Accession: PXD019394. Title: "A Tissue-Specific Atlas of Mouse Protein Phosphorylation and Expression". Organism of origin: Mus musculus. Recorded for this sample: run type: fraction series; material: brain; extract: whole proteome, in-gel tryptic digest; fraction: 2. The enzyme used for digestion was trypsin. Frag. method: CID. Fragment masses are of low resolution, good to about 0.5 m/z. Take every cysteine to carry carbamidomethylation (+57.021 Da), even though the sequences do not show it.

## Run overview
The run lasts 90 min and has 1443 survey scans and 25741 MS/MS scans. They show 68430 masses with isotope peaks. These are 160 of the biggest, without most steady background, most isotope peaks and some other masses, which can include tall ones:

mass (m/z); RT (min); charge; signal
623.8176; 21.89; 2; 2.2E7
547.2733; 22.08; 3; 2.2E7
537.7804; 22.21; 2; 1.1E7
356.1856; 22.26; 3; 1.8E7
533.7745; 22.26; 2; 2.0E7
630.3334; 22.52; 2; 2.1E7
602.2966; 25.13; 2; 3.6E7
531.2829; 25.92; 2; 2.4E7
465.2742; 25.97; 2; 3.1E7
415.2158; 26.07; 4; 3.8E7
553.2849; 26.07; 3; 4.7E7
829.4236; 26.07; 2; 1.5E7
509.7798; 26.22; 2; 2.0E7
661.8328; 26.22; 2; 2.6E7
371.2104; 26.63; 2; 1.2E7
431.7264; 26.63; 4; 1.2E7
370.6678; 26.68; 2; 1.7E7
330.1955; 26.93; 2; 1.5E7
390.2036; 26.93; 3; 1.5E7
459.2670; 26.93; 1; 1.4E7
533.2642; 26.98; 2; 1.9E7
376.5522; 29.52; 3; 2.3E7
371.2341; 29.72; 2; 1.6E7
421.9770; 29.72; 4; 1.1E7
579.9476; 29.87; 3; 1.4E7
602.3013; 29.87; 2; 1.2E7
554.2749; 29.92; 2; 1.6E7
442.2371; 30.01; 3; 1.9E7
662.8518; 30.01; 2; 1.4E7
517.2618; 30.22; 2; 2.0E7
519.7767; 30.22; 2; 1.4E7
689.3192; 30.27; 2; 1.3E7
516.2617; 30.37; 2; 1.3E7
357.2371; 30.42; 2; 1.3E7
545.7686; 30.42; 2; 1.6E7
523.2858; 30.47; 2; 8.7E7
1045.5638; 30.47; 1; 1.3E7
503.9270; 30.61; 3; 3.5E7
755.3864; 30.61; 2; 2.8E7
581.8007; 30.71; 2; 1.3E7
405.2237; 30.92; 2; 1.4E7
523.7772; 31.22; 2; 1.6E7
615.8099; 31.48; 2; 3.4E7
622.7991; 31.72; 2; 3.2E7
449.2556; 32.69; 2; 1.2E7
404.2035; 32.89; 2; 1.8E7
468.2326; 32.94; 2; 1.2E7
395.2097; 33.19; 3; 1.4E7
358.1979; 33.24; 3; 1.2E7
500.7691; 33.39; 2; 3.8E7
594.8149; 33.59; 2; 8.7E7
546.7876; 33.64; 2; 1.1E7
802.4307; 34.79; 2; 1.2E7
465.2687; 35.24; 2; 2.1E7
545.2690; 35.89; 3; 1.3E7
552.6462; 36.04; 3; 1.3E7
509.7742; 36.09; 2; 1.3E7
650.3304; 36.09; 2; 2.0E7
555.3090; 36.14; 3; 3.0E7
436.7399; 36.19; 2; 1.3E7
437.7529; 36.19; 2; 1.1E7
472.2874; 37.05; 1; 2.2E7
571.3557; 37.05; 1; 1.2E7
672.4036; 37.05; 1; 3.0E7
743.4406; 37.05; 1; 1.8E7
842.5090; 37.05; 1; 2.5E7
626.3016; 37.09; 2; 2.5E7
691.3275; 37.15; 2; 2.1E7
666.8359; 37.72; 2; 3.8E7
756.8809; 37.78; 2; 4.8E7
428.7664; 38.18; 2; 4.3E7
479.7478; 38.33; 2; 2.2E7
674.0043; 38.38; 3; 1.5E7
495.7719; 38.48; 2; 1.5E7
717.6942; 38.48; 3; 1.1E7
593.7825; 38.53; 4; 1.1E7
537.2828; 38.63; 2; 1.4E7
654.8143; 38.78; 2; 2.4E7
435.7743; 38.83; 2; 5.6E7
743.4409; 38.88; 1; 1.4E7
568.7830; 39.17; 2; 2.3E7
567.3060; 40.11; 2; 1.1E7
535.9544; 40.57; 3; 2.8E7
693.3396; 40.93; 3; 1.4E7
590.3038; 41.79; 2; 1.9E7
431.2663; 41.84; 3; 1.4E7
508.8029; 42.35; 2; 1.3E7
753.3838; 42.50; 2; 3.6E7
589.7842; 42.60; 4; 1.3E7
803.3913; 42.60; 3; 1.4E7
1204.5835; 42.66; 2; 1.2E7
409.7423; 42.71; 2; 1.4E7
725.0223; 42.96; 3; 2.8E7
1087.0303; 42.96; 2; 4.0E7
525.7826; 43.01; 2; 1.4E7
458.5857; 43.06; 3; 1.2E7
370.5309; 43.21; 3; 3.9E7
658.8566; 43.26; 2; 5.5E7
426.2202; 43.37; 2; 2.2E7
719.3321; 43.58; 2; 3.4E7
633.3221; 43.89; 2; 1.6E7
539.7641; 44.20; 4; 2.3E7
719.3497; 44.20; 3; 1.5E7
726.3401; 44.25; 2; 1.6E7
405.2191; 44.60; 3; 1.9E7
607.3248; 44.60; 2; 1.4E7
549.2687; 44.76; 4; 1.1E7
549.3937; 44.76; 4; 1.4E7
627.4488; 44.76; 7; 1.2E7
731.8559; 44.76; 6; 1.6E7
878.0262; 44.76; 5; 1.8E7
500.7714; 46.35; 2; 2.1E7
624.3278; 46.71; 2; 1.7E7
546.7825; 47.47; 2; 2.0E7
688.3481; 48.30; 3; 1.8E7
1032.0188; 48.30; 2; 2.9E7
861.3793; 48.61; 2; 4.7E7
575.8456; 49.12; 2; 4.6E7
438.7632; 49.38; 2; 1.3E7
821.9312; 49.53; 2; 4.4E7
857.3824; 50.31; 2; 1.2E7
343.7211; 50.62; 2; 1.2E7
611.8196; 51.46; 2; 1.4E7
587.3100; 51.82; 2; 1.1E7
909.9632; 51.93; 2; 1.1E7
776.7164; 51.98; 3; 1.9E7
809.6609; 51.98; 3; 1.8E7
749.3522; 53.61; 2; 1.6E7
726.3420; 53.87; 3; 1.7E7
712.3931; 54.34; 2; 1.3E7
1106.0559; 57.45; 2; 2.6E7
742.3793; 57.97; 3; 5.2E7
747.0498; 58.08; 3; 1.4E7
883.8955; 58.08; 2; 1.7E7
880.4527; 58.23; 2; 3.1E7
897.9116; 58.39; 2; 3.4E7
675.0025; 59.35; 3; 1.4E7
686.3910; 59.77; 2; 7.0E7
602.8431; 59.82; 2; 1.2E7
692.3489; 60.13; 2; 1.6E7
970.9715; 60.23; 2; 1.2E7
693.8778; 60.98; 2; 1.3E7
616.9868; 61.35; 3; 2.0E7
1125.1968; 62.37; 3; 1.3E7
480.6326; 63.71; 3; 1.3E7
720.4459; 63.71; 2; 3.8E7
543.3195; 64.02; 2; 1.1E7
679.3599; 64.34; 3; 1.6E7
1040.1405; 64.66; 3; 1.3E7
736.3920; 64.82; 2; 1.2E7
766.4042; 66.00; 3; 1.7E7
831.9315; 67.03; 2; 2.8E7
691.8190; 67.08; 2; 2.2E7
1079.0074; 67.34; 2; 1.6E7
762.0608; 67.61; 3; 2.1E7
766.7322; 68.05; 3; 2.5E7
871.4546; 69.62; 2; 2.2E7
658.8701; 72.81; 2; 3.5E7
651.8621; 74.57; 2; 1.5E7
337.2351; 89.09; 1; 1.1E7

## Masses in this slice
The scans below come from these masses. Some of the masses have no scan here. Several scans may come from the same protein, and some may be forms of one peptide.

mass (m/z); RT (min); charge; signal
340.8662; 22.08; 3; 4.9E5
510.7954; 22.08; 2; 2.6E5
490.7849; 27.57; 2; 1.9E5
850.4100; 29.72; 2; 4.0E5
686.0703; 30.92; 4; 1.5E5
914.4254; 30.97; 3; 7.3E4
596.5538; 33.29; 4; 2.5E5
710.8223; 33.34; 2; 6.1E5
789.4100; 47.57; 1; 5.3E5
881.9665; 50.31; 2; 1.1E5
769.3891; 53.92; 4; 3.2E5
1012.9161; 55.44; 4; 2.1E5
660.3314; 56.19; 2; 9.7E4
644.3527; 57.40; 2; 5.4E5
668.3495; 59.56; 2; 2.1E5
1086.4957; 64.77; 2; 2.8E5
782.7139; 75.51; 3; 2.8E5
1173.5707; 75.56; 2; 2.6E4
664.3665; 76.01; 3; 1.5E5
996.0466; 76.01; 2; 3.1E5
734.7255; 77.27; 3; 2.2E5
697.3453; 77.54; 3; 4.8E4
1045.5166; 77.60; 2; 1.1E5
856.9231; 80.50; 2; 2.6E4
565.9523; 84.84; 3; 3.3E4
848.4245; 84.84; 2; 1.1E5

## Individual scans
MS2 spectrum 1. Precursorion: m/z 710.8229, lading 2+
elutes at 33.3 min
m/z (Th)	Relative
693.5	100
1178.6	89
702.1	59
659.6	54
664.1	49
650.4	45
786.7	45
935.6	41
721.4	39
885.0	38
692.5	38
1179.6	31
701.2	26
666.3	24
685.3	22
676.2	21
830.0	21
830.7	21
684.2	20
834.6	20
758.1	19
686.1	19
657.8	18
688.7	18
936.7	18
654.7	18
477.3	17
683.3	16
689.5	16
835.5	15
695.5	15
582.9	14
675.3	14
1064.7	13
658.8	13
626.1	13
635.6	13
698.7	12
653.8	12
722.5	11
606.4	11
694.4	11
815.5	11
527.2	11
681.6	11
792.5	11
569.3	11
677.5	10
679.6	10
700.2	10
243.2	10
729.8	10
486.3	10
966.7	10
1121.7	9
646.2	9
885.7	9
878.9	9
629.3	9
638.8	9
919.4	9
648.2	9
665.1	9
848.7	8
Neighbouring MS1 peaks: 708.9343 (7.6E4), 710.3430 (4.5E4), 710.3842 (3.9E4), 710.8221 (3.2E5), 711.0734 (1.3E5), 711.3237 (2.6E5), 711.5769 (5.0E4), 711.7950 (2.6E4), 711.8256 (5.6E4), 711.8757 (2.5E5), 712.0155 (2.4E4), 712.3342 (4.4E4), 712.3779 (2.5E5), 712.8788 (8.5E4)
Interpreted peaks:
y11 1178.6
precursor-18^2+ 702.1
y8 935.6
y6 721.4
y11 13C 1179.6
y7 834.6
y8 13C 936.7
y4 477.3
y9 1064.7
y6 13C 722.5
y5 606.4
b8 815.5
b6-18 569.3
b2 243.2
b5 486.3
y10 1121.7
Ranked matches:
  NQGGETLDECGLK [very high, 99%]
Protein: DmX-like protein 1 (Dmxl1, Q6PNC0)

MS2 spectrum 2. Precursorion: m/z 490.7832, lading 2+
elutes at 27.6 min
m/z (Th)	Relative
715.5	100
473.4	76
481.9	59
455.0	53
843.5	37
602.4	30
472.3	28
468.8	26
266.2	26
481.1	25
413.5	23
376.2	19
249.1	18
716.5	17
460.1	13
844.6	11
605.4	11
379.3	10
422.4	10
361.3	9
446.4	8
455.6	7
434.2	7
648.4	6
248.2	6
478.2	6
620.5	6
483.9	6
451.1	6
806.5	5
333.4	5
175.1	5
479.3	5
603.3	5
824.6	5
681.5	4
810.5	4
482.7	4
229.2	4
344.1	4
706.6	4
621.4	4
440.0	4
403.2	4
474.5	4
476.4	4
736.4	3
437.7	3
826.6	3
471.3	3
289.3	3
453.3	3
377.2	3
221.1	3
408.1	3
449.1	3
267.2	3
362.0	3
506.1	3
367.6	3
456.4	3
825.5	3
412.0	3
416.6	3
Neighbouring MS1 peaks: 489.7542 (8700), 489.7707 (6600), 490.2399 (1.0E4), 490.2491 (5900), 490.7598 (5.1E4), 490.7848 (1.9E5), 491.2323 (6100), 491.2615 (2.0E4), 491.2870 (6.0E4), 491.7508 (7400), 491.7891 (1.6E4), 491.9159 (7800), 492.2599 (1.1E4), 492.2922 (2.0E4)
Interpreted peaks:
y7 715.5
precursor-18^2+ 481.9
y8 843.5
y6 602.4
y5-17 472.3
b2 266.2
y8-18^2+ 413.5
y4 376.2
b2-17 249.1
y7 13C 716.5
y8 13C 844.6
b5 605.4
b3 379.3
y8^2+ 422.4
b3-18 361.3
b2-18 248.2
b8 806.5
y1 175.1
y6 13C 603.3
y8-17 826.6
y5-18 471.3
y3 289.3
y4 13C 377.2
Ranked matches:
  HQLLISGGR [high, 85%]
Protein: DmX-like protein 1 (Dmxl1, Q6PNC0)

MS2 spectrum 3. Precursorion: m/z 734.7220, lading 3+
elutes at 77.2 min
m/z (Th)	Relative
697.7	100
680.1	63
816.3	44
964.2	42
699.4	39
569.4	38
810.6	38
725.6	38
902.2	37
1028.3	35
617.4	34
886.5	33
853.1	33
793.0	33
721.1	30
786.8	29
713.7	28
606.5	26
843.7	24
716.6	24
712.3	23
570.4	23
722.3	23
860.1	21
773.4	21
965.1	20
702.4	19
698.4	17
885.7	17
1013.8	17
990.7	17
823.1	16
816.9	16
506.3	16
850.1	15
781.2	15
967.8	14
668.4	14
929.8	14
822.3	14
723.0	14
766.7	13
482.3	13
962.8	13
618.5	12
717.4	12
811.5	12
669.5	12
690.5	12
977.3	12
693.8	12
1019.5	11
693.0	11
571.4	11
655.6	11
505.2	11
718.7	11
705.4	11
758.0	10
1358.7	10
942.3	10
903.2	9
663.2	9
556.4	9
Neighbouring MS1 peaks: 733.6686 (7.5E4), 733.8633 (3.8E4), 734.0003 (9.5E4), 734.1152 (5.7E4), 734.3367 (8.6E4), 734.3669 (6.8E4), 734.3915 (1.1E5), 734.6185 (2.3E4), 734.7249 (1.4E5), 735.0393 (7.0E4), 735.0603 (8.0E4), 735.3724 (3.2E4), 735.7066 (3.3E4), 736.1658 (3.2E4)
Interpreted peaks: no assignments
Ranked matches: unassigned

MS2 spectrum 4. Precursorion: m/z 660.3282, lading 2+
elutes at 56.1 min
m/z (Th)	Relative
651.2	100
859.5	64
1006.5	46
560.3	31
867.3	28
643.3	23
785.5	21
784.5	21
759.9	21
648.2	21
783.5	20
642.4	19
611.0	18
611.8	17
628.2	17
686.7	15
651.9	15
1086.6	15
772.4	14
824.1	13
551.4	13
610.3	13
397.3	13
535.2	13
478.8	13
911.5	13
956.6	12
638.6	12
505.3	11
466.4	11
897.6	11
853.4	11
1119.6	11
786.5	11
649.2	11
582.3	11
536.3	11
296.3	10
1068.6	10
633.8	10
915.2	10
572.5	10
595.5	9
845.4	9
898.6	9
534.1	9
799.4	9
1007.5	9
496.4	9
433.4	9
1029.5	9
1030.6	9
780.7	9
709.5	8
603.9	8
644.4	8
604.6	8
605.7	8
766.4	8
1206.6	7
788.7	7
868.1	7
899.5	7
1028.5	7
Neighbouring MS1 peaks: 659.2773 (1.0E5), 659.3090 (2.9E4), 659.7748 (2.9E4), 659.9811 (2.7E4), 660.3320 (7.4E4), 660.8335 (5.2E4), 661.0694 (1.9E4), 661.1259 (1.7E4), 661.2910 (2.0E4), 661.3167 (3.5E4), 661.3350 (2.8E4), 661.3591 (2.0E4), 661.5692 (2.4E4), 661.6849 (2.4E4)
Interpreted peaks:
precursor-18^2+ 651.2
y7 859.5
y8 1006.5
y9^2+ 560.3
y5 643.3
b9 1086.6
y6 772.4
y3 397.3
y9 1119.6
b3-18 296.3
b9-18 1068.6
y8 13C 1007.5
y4 496.4
a4 433.4
y10^2+ 603.9
y5 13C 644.4
y10 1206.6
Ranked matches:
  LSLFSEM[Oxidation]VYSK [very high, 99%]
Protein: DmX-like protein 1 (Dmxl1, Q6PNC0)

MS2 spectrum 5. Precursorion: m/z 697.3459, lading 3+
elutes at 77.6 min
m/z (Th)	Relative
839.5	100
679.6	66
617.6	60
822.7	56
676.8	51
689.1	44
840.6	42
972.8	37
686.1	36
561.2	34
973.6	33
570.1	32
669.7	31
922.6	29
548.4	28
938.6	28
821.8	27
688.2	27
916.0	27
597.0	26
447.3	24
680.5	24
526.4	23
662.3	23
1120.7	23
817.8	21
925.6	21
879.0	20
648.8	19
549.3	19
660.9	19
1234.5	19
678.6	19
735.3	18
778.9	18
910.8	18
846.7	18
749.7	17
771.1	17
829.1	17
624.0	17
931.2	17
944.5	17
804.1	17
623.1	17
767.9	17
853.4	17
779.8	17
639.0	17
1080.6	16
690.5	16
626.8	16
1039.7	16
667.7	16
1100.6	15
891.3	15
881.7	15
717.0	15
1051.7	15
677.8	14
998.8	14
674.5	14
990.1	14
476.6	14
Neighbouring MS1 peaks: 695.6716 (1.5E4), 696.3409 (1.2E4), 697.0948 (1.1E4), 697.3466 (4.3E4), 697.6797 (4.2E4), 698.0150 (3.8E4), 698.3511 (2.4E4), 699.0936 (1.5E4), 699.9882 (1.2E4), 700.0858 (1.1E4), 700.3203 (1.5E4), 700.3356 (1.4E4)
Interpreted peaks:
y6 839.5
b12-18^2+ 617.6
b15^2+ 822.7
y6 13C 840.6
b17^2+ 972.8
b11-18^2+ 561.2
b11^2+ 570.1
y4 548.4
b9 938.6
y3 447.3
b10^2+ 526.4
y8 1039.7
b10 1051.7
Ranked matches:
  FGIVDADGYLSLYQTNWK [high, 90%]
Protein: DmX-like protein 1 (Dmxl1, Q6PNC0)

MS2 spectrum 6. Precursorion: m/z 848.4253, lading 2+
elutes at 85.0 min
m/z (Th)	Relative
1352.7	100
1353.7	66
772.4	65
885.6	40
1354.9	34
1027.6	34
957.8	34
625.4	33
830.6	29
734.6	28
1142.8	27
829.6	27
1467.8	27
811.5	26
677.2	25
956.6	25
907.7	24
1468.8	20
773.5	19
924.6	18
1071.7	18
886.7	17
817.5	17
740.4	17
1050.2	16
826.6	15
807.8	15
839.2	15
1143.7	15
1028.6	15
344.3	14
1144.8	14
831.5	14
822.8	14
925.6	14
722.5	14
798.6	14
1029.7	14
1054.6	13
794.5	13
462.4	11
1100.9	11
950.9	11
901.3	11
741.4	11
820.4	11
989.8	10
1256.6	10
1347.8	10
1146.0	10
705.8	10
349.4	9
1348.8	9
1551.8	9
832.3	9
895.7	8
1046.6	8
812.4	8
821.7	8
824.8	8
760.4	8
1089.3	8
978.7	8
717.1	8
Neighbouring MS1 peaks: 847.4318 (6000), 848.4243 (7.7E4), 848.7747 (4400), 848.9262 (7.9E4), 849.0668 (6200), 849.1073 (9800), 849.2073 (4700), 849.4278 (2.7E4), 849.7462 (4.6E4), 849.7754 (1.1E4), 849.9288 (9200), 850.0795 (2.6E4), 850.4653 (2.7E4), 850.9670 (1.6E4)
Interpreted peaks:
y12 1352.7
y12 13C 1353.7
y6 772.4
y7 885.6
y9 1027.6
y5 625.4
y13^2+ 734.6
y10 1142.8
y13 1467.8
b8 811.5
y12^2+ 677.2
y8 956.6
y13 13C 1468.8
y6 13C 773.5
b9 924.6
b10 1071.7
y7 13C 886.7
b7 740.4
y10 13C 1143.7
y9 13C 1028.6
b3 344.3
b10-17 1054.6
b8-17 794.5
y4 462.4
b12 1347.8
y3 349.4
b12 13C 1348.8
b8 13C 812.4
Ranked matches:
  NNDPLDAAIFYLAMK [very high, 99%]
Protein: DmX-like protein 1 (Dmxl1, Q6PNC0)

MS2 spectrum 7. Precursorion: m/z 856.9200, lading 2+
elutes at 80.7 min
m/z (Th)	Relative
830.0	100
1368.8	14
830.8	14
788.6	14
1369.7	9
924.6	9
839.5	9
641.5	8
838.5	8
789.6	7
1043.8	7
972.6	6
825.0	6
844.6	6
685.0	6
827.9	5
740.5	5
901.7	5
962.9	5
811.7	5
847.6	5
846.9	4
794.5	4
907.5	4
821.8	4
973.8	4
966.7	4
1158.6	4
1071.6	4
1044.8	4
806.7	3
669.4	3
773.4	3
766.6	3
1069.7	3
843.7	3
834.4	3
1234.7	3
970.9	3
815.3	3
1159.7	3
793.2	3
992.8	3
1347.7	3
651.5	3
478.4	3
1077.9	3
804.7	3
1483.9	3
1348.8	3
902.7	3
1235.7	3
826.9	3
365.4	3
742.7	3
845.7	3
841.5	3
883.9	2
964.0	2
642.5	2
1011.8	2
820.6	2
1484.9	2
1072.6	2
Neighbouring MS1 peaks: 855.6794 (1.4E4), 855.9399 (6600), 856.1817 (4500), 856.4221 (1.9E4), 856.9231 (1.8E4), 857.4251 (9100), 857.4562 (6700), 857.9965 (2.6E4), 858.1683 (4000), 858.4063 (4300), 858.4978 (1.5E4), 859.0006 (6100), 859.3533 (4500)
Interpreted peaks:
y12 1368.8
y6 788.6
y12 13C 1369.7
b9 924.6
y5 641.5
y6 13C 789.6
y8 972.6
b7 740.5
y7 901.7
b8 811.7
b8-17 794.5
b9-17 907.5
y8 13C 973.8
y10 1158.6
b10 1071.6
b6 669.4
b11 1234.7
y10 13C 1159.7
b12 1347.7
b6-18 651.5
y4 478.4
y13 1483.9
b12 13C 1348.8
y7 13C 902.7
b11 13C 1235.7
y3 365.4
y5 13C 642.5
y13 13C 1484.9
b10 13C 1072.6
Ranked matches:
  NNDPLDAAIFYLAM[Oxidation]K selected as M+1 [very high, 99%]
Protein: DmX-like protein 1 (Dmxl1, Q6PNC0)

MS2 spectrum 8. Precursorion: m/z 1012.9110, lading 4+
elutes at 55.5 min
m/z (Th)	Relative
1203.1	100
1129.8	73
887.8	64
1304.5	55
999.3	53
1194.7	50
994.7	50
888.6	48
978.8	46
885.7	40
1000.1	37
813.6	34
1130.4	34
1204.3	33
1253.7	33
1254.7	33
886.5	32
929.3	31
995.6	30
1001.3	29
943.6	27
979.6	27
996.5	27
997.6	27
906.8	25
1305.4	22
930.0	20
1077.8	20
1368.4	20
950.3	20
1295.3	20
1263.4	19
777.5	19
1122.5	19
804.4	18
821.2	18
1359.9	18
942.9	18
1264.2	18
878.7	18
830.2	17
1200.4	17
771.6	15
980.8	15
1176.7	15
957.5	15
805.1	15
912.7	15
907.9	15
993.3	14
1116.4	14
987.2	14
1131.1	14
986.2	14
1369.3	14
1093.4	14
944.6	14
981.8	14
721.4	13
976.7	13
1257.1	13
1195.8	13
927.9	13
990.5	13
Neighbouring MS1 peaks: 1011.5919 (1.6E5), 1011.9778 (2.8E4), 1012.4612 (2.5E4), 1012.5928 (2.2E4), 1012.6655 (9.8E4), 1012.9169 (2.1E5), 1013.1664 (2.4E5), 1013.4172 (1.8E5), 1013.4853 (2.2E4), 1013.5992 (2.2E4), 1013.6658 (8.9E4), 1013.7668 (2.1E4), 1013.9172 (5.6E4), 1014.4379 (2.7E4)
Interpreted peaks:
y21^2+ 1129.8
y24^2+ 1304.5
y18^2+ 978.8
y17^2+ 943.6
b10 1200.4
Ranked matches:
  TCDFCSDADQLQTTFSQSADESGSTEDADDLHHQ[Deamidated]TK [very low, 30%]
  TCDFCSDADQLQTTFSQSADESGSTEDADDLHHQTK selected as M+1 [very low, 25%]
  TCDFCSDADQLQTTFSQ[Deamidated]SADESGSTEDADDLHHQTK [very low, 20%]
  TCDFCSDADQLQ[Deamidated]TTFSQSADESGSTEDADDLHHQTK [very low, 5%]
Protein: DmX-like protein 1 (Dmxl1, Q6PNC0), if the peptide is right

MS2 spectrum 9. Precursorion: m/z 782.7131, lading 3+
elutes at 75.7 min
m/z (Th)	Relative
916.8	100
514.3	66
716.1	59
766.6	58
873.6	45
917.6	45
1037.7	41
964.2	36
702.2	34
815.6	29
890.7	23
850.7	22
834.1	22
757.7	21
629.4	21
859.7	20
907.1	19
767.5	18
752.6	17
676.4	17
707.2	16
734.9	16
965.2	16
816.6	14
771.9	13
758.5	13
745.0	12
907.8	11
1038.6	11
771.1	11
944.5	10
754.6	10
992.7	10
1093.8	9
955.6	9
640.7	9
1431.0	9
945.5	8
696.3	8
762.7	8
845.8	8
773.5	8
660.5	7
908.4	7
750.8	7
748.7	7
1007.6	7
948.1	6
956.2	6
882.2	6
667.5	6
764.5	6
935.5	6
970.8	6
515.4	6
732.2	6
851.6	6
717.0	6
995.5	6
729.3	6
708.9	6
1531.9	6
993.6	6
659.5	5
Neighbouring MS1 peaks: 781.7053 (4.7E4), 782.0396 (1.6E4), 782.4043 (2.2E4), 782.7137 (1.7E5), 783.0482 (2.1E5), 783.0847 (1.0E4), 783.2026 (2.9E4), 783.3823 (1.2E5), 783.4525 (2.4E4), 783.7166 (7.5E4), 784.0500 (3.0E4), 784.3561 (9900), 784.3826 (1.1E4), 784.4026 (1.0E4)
Interpreted peaks:
y8 916.8
y5 514.3
b13^2+ 716.1
b14^2+ 766.6
y8 13C 917.6
y18^2+ 1037.7
y17^2+ 964.2
y7 815.6
y16^2+ 890.7
b15-18^2+ 850.7
y15^2+ 834.1
b14-18^2+ 757.7
y6 629.4
b15^2+ 859.7
y12^2+ 676.4
b13-18^2+ 707.2
y19^3+ 734.9
y7 13C 816.6
b13 1431.0
y12-18^2+ 667.5
b9 995.5
b14 1531.9
b12^2+ 659.5
Ranked matches:
  SGQFFLDSIAHNITWDPAGNR [very high, 99%]
Protein: DmX-like protein 1 (Dmxl1, Q6PNC0)

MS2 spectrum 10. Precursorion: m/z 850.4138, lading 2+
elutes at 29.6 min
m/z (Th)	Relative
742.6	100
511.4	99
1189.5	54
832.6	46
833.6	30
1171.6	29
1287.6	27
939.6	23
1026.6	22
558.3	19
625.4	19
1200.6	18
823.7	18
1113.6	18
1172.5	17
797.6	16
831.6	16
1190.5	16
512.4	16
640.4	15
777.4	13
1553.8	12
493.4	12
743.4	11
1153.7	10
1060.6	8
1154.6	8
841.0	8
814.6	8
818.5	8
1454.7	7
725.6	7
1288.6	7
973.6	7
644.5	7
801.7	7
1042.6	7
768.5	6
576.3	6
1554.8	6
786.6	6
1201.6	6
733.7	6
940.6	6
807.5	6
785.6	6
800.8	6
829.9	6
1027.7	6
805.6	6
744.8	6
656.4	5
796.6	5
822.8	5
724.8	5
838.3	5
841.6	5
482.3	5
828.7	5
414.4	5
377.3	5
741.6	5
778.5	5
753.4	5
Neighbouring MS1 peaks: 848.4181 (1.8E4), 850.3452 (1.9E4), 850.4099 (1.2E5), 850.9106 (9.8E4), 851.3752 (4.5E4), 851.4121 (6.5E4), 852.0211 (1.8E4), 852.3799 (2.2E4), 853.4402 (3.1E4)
Interpreted peaks:
y15^2+ 742.6
y5 511.4
b12 1189.5
b12-18 1171.6
y13 1287.6
y9 939.6
y10 1026.6
y12 1200.6
y11 1113.6
b12 13C 1190.5
y5 13C 512.4
y6 640.4
b16 1553.8
y5-18 493.4
b11 1060.6
b9 818.5
b15 1454.7
y13 13C 1288.6
y13^2+ 644.5
y7 768.5
b16 13C 1554.8
y12 13C 1201.6
y9 13C 940.6
y10 13C 1027.7
b7-18 656.4
precursor-18^2+ 841.6
b5-18 482.3
y4 414.4
Ranked matches:
  ESPVSSSSGNQEPPAVK [very high, 99%]
Protein: DmX-like protein 1 (Dmxl1, Q6PNC0)

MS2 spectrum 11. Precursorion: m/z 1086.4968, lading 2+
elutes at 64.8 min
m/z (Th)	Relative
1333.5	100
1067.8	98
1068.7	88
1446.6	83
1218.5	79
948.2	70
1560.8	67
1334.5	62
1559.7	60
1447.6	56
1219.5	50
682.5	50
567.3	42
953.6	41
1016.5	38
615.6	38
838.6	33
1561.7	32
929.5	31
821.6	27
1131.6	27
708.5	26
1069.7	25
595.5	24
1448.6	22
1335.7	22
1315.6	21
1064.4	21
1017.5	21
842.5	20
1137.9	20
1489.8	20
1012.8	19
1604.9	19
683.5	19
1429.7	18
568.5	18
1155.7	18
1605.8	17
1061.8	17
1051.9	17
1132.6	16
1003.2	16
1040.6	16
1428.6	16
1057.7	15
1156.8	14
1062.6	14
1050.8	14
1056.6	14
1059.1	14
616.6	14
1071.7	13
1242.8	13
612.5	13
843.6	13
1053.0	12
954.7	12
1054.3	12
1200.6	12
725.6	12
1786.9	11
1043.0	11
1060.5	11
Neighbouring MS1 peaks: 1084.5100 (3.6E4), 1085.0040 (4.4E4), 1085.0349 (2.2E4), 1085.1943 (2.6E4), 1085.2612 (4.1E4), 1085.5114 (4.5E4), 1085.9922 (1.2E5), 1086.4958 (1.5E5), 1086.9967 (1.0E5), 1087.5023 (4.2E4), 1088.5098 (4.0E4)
Interpreted peaks:
y12 1333.5
y13 1446.6
y11 1218.5
y14 13C 1560.8
y12 13C 1334.5
y14 1559.7
y13 13C 1447.6
y11 13C 1219.5
y6 682.5
y5 567.3
b9 953.6
y9 1016.5
b8 838.6
y8 929.5
b8-17 821.6
y10 1131.6
b7-17 708.5
b6-17 595.5
y9 13C 1017.5
y7 842.5
b14 1489.8
b15 1604.9
y6 13C 683.5
y5 13C 568.5
b11 1155.7
b15 13C 1605.8
y10 13C 1132.6
b10 1040.6
y13-18 1428.6
b11 13C 1156.8
b12 1242.8
b6 612.5
y7 13C 843.6
b9 13C 954.7
y11-18 1200.6
b7 725.6
y16 1786.9
Ranked matches:
  LGVDNILLDSDSSCN[Deamidated]GFSEK selected as M+1 [high, 85%]
Protein: DmX-like protein 1 (Dmxl1, Q6PNC0)

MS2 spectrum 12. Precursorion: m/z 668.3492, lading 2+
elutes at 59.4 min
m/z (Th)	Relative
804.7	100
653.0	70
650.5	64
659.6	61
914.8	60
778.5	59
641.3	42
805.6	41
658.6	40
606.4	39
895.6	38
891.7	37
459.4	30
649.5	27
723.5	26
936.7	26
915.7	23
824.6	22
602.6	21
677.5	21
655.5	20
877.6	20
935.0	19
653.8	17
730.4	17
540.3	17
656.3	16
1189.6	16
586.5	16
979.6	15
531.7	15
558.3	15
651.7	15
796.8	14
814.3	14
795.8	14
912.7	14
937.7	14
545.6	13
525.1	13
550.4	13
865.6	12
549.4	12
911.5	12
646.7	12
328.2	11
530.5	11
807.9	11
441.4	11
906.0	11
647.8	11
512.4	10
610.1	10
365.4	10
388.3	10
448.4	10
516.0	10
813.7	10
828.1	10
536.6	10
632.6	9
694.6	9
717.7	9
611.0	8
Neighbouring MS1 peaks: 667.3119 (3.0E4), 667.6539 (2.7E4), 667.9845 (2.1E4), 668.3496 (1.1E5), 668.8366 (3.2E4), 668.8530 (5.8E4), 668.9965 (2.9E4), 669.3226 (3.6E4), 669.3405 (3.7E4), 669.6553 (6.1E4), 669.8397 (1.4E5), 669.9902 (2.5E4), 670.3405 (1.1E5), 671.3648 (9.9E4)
Interpreted peaks:
precursor-18^2+ 659.6
y7 778.5
y5 606.4
y8 891.7
y4 459.4
y6 677.5
b8 877.6
b7 730.4
b5-18 540.3
b5 558.3
a5 530.5
y4-18 441.4
y3 388.3
Ranked matches:
  ESDIITAFAVNR [very high, 99%]
Protein: DmX-like protein 1 (Dmxl1, Q6PNC0)

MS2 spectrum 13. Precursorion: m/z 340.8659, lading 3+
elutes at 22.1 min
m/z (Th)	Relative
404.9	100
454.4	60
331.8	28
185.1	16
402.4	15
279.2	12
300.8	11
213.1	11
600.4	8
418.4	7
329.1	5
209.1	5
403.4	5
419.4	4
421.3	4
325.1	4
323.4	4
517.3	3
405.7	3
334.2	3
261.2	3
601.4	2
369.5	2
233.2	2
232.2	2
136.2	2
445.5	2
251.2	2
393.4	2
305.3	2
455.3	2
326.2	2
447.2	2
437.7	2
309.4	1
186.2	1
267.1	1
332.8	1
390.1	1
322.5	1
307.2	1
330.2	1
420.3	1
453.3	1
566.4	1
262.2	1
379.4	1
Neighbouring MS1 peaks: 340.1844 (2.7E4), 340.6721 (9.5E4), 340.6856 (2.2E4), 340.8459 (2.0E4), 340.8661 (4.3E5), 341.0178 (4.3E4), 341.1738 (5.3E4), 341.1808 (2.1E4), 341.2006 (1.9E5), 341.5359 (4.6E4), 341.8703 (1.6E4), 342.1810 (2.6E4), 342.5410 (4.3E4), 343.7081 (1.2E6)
Interpreted peaks:
y7^2+ 404.9
y8^2+ 454.4
a2 185.1
y5^2+ 300.8
b2 213.1
y5 600.4
b4 421.3
y5 13C 601.4
y6^2+ 369.5
Ranked matches:
  IVAHPLNEK [very high, 99%]
Protein: DmX-like protein 1 (Dmxl1, Q6PNC0)

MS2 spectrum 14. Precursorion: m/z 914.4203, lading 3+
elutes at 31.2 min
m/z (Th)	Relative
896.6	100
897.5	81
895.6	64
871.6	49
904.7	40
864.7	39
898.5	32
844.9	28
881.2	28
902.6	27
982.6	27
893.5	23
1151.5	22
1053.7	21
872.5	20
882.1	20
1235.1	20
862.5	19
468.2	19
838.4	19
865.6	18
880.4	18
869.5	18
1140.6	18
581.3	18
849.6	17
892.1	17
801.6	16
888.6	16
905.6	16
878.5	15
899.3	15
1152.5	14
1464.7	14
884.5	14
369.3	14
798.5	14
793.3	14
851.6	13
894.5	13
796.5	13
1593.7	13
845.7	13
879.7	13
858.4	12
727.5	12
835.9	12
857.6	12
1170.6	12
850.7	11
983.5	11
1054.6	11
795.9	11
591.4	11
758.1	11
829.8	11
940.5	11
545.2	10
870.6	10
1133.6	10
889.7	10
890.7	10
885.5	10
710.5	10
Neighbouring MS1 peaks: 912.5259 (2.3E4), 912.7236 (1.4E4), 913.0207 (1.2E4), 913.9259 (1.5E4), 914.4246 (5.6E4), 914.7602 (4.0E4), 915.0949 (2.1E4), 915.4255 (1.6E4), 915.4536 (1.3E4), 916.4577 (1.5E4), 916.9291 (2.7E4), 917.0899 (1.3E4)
Interpreted peaks:
b17-18^2+ 871.6
b16^2+ 844.9
y9 982.6
b11 1151.5
y10 1053.7
b8 862.5
b17^2+ 880.4
y11 1140.6
b15^2+ 801.6
b11 13C 1152.5
b14 1464.7
y6 727.5
b16-18^2+ 835.9
y9 13C 983.5
y10 13C 1054.6
y15^2+ 795.9
y18^2+ 940.5
b11-18 1133.6
y6-17 710.5
Ranked matches:
  SRDESASETSTPSEHSAAPSPQVEVR [high, 90%]
Protein: Unconventional myosin-XVIIIa (Myo18a, Q9JMH9)

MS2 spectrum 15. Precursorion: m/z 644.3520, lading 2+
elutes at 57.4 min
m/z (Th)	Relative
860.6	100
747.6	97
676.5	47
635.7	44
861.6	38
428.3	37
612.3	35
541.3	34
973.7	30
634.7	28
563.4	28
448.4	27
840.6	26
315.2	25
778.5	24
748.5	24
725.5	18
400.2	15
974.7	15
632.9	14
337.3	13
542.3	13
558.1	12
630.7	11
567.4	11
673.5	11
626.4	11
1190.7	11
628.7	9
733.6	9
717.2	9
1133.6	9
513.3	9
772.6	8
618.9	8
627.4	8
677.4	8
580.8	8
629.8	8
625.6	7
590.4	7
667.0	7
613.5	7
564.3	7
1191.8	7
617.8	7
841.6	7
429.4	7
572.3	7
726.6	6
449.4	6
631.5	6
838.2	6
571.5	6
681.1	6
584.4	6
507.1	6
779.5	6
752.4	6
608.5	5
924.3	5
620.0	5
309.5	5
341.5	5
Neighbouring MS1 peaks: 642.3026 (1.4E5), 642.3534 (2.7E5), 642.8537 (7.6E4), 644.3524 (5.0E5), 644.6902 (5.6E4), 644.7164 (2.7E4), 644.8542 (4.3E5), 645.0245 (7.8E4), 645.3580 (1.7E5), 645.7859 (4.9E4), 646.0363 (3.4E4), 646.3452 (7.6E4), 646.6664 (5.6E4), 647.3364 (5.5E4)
Interpreted peaks:
y8 860.6
y7 747.6
y6 676.5
precursor-18^2+ 635.7
y8 13C 861.6
b4 428.3
b6 612.3
b5 541.3
y9 973.7
y5 563.4
y4 448.4
b8 840.6
b3 315.2
y7 13C 748.5
b7 725.5
a4 400.2
y9 13C 974.7
b5 13C 542.3
y10^2+ 567.4
y11 1190.7
y10 1133.6
a5 513.3
y6 13C 677.4
b6 13C 613.5
y5 13C 564.3
y11 13C 1191.8
b8 13C 841.6
b4 13C 429.4
b7 13C 726.6
y4 13C 449.4
a6 584.4
Ranked matches:
  PGCIIALDSITK [very high, 99%]
Protein: DmX-like protein 1 (Dmxl1, Q6PNC0)

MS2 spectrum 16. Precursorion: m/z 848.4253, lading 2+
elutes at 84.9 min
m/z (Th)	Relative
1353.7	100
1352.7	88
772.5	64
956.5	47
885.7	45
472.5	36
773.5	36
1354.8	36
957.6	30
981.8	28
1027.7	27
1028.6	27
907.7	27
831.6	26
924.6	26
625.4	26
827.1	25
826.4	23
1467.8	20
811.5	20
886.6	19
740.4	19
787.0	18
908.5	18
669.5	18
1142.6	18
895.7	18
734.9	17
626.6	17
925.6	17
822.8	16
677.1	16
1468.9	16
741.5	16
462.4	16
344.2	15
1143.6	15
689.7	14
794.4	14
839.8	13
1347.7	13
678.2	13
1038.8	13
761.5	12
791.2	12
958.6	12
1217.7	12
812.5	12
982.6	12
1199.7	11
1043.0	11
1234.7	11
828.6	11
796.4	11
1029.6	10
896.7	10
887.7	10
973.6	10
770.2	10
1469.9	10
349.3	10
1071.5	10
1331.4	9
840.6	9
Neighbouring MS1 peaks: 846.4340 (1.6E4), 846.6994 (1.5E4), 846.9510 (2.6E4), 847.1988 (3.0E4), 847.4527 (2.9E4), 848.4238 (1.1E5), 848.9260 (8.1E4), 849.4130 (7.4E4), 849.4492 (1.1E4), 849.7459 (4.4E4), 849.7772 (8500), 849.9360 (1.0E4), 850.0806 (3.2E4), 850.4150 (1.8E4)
Same precursor as scan 6 and at about the same time. Recurring here: that scan's y6, y7, y8, y9, y10, y12, y12^2+ and y13.
Interpreted peaks:
y12 1352.7
y6 772.5
y8 956.5
y7 885.7
y6 13C 773.5
y8 13C 957.6
y9 1027.7
b9 924.6
y5 625.4
y13 1467.8
b8 811.5
y7 13C 886.6
b7 740.4
b6 669.5
y10 1142.6
b9 13C 925.6
y12^2+ 677.1
y13 13C 1468.9
y4 462.4
b3 344.2
y10 13C 1143.6
b8-17 794.4
precursor-18^2+ 839.8
b12 1347.7
b11-17 1217.7
b8 13C 812.5
b11 1234.7
y3 349.3
b10 1071.5
Ranked matches:
  NNDPLDAAIFYLAMK [very high, 99%]
Protein: DmX-like protein 1 (Dmxl1, Q6PNC0)

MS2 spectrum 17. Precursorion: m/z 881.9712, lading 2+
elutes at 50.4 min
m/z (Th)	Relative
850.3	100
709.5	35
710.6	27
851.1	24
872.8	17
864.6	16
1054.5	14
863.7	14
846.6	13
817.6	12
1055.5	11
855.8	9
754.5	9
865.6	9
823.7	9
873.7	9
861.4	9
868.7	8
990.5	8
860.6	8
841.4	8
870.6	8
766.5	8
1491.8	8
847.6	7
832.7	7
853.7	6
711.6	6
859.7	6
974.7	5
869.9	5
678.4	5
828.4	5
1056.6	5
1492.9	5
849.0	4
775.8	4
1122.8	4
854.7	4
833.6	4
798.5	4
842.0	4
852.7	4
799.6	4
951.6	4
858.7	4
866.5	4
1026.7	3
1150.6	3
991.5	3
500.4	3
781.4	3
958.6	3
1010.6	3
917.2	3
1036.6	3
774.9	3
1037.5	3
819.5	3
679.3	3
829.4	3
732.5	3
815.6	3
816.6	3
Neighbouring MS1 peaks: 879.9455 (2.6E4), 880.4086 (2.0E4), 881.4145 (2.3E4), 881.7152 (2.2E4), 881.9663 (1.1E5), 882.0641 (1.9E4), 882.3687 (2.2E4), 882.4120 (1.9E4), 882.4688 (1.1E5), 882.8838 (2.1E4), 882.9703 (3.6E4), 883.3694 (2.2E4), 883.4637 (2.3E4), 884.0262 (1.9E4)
Interpreted peaks:
y7 709.5
precursor-18^2+ 872.8
b9 1054.5
y8 846.6
b9 13C 1055.5
b14 1491.8
y8 13C 847.6
y9 974.7
b14 13C 1492.9
b9-18 1036.6
Ranked matches:
  TLEGQLM[Oxidation]QHPGLGIPR [high, 85%]
Protein: Unconventional myosin-XVIIIa (Myo18a, Q9JMH9)

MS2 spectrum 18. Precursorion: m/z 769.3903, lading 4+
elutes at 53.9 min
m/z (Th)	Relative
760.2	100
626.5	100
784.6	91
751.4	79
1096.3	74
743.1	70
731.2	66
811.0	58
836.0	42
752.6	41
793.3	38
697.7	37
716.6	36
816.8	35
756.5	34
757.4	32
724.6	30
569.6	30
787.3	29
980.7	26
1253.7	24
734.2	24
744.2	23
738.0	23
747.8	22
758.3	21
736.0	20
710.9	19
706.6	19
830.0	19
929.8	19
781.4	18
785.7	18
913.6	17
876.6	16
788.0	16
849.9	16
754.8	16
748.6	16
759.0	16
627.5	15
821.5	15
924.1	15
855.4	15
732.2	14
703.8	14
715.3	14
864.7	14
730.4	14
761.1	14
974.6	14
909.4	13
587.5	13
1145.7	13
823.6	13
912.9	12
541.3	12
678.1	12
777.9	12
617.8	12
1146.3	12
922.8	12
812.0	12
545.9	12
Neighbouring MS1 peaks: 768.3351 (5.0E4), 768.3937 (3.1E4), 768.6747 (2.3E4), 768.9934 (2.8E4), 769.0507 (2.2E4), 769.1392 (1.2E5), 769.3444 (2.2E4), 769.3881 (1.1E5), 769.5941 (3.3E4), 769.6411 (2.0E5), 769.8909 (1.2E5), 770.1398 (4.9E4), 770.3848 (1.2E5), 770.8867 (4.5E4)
Interpreted peaks:
y6 626.5
y8 784.6
b20^2+ 1096.3
b20^3+ 731.2
b24^3+ 836.0
b22^3+ 793.3
y7 697.7
y5 569.6
y10-17 980.7
b14^2+ 747.8
b9 or b27^3+ 929.8
y8 13C 785.7
y6 13C 627.5
b18^2+ 974.6
b21^2+ 1145.7
Ranked matches:
  LEIHGGPPQNYISSHTSEENVSAGPAILR selected as M+1 [moderate, 75%]
Protein: DmX-like protein 1 (Dmxl1, Q6PNC0), if the peptide is right

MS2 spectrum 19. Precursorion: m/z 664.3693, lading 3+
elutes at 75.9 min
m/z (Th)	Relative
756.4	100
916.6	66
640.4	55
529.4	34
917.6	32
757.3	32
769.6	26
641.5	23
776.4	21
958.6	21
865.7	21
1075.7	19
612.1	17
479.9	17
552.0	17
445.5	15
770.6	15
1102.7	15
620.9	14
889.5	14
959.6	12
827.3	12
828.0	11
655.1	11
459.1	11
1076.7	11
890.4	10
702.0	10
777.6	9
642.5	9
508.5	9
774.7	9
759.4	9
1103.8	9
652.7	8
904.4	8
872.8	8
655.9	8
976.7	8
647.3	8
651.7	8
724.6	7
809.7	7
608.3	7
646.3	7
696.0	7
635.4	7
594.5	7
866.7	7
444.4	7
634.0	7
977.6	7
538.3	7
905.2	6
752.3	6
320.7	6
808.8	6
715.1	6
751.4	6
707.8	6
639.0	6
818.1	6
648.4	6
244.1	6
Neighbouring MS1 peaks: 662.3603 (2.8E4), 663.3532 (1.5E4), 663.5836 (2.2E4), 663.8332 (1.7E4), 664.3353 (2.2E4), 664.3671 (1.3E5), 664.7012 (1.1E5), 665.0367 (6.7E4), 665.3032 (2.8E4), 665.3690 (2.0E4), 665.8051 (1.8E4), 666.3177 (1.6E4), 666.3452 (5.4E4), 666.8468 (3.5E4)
Interpreted peaks:
y8 916.6
y6 640.4
b11-18^2+ 529.4
y8 13C 917.6
y7 769.6
y6 13C 641.5
b8 776.4
b10-18 958.6
b17-18^2+ 865.7
b11 1075.7
b12^2+ 612.1
b10-18^2+ 479.9
y10^2+ 552.0
b9^2+ 445.5
y7 13C 770.6
y10 1102.7
b9 889.5
b10-18 13C 959.6
y8^2+ 459.1
b11 13C 1076.7
b8 13C 777.6
y9^2+ 508.5
b15^2+ 774.7
b8-17 759.4
y10 13C 1103.8
y17^2+ 904.4
b10 976.7
y4 444.4
b11^2+ 538.3
y6^2+ 320.7
y13^2+ 715.1
b16^2+ 818.1
y2 244.1
Ranked matches:
  IAASYGNVISVFEPVSLPK [very high, 99%]
Protein: DmX-like protein 1 (Dmxl1, Q6PNC0)

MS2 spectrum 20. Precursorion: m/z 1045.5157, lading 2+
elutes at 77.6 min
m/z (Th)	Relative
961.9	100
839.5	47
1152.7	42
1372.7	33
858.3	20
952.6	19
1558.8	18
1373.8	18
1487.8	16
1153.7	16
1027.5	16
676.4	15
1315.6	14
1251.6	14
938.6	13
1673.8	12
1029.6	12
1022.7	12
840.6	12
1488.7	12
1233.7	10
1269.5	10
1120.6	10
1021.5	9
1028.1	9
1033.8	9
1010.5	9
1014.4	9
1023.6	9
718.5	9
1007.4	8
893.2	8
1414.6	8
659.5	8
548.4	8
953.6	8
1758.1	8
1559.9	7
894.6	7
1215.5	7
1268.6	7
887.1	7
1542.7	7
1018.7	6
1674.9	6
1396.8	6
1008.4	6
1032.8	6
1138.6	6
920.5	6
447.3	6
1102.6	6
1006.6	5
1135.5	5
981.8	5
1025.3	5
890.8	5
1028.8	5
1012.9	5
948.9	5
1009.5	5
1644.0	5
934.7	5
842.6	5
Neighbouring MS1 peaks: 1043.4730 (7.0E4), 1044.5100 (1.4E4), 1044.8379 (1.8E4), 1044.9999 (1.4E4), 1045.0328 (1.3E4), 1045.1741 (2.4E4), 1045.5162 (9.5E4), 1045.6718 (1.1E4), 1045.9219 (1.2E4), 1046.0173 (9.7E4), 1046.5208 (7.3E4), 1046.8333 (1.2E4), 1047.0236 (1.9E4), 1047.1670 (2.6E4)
Same neutral mass as scan 5, at another charge and at about the same time. Shared peaks include that scan's b9, y3, y4 and y6.
Interpreted peaks:
y6 839.5
y9 1152.7
y11 1372.7
y7 952.6
y13 1558.8
y11 13C 1373.8
y12 1487.8
y9 13C 1153.7
y5 676.4
y10 1315.6
b12 1251.6
b9 938.6
y14 1673.8
y6 13C 840.6
y12 13C 1488.7
b12-18 1233.7
b11-18 1120.6
y8-18 1021.5
b7 718.5
b13 1414.6
y5-17 659.5
y4 548.4
y7 13C 953.6
b16 1758.1
y13 13C 1559.9
y15^2+ 887.1
b14 1542.7
y14 13C 1674.9
b13-18 1396.8
b11 1138.6
b9-18 920.5
y3 447.3
b15 1644.0
Ranked matches:
  FGIVDADGYLSLYQTNWK [very high, 98%]
Protein: DmX-like protein 1 (Dmxl1, Q6PNC0)

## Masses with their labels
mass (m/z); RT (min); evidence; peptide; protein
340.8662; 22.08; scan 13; IVAHPLNEK; Dmxl1
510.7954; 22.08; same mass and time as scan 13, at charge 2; IVAHPLNEK; Dmxl1
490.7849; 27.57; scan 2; HQLLISGGR; Dmxl1
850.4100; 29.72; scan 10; ESPVSSSSGNQEPPAVK; Dmxl1
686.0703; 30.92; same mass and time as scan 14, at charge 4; SRDESASETSTPSEHSAAPSPQVEVR; Myo18a
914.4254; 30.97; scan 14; SRDESASETSTPSEHSAAPSPQVEVR; Myo18a
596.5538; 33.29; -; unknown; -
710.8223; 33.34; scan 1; NQGGETLDECGLK; Dmxl1
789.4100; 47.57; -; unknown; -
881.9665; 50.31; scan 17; TLEGQLM[Oxidation]QHPGLGIPR; Myo18a
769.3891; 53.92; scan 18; LEIHGGPPQNYISSHTSEENVSAGPAILR selected as M+1 (uncertain); Dmxl1, if the peptide is right
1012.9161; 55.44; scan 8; TCDFCSDADQLQTTFSQSADESGSTEDADDLHHQ[Deamidated]TK (only a guess); Dmxl1, if the peptide is right
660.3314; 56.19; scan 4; LSLFSEM[Oxidation]VYSK; Dmxl1
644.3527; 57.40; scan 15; PGCIIALDSITK; Dmxl1
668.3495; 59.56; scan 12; ESDIITAFAVNR; Dmxl1
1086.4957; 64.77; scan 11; LGVDNILLDSDSSCN[Deamidated]GFSEK selected as M+1; Dmxl1
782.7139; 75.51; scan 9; SGQFFLDSIAHNITWDPAGNR; Dmxl1
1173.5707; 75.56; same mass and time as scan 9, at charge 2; SGQFFLDSIAHNITWDPAGNR; Dmxl1
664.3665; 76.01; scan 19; IAASYGNVISVFEPVSLPK; Dmxl1
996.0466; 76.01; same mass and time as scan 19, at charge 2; IAASYGNVISVFEPVSLPK; Dmxl1
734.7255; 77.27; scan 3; unknown; -
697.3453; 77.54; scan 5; FGIVDADGYLSLYQTNWK; Dmxl1
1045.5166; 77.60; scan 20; FGIVDADGYLSLYQTNWK; Dmxl1
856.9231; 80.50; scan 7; NNDPLDAAIFYLAM[Oxidation]K selected as M+1; Dmxl1
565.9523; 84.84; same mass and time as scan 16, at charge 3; NNDPLDAAIFYLAMK; Dmxl1
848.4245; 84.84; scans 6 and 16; NNDPLDAAIFYLAMK; Dmxl1

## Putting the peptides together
- Scans 1, 2, 4, 5, 6, 7, 9, 10, 11, 12, 13, 15, 16, 19 and 20: 12 peptides of DmX-like protein 1 (Dmxl1, Q6PNC0). These scans cover residues 72-90, 104-124, 808-819, 845-864, 941-951, 1528-1540, 1631-1645, 2340-2348, 2391-2407, 2625-2636, 2788-2805 and 2884-2892 of its 3013 residues. Scans 8 and 18 may belong here too.
- Scans 14 and 17: 2 peptides of Unconventional myosin-XVIIIa (Myo18a, Q9JMH9). These scans cover residues 145-186 of its 2050 residues.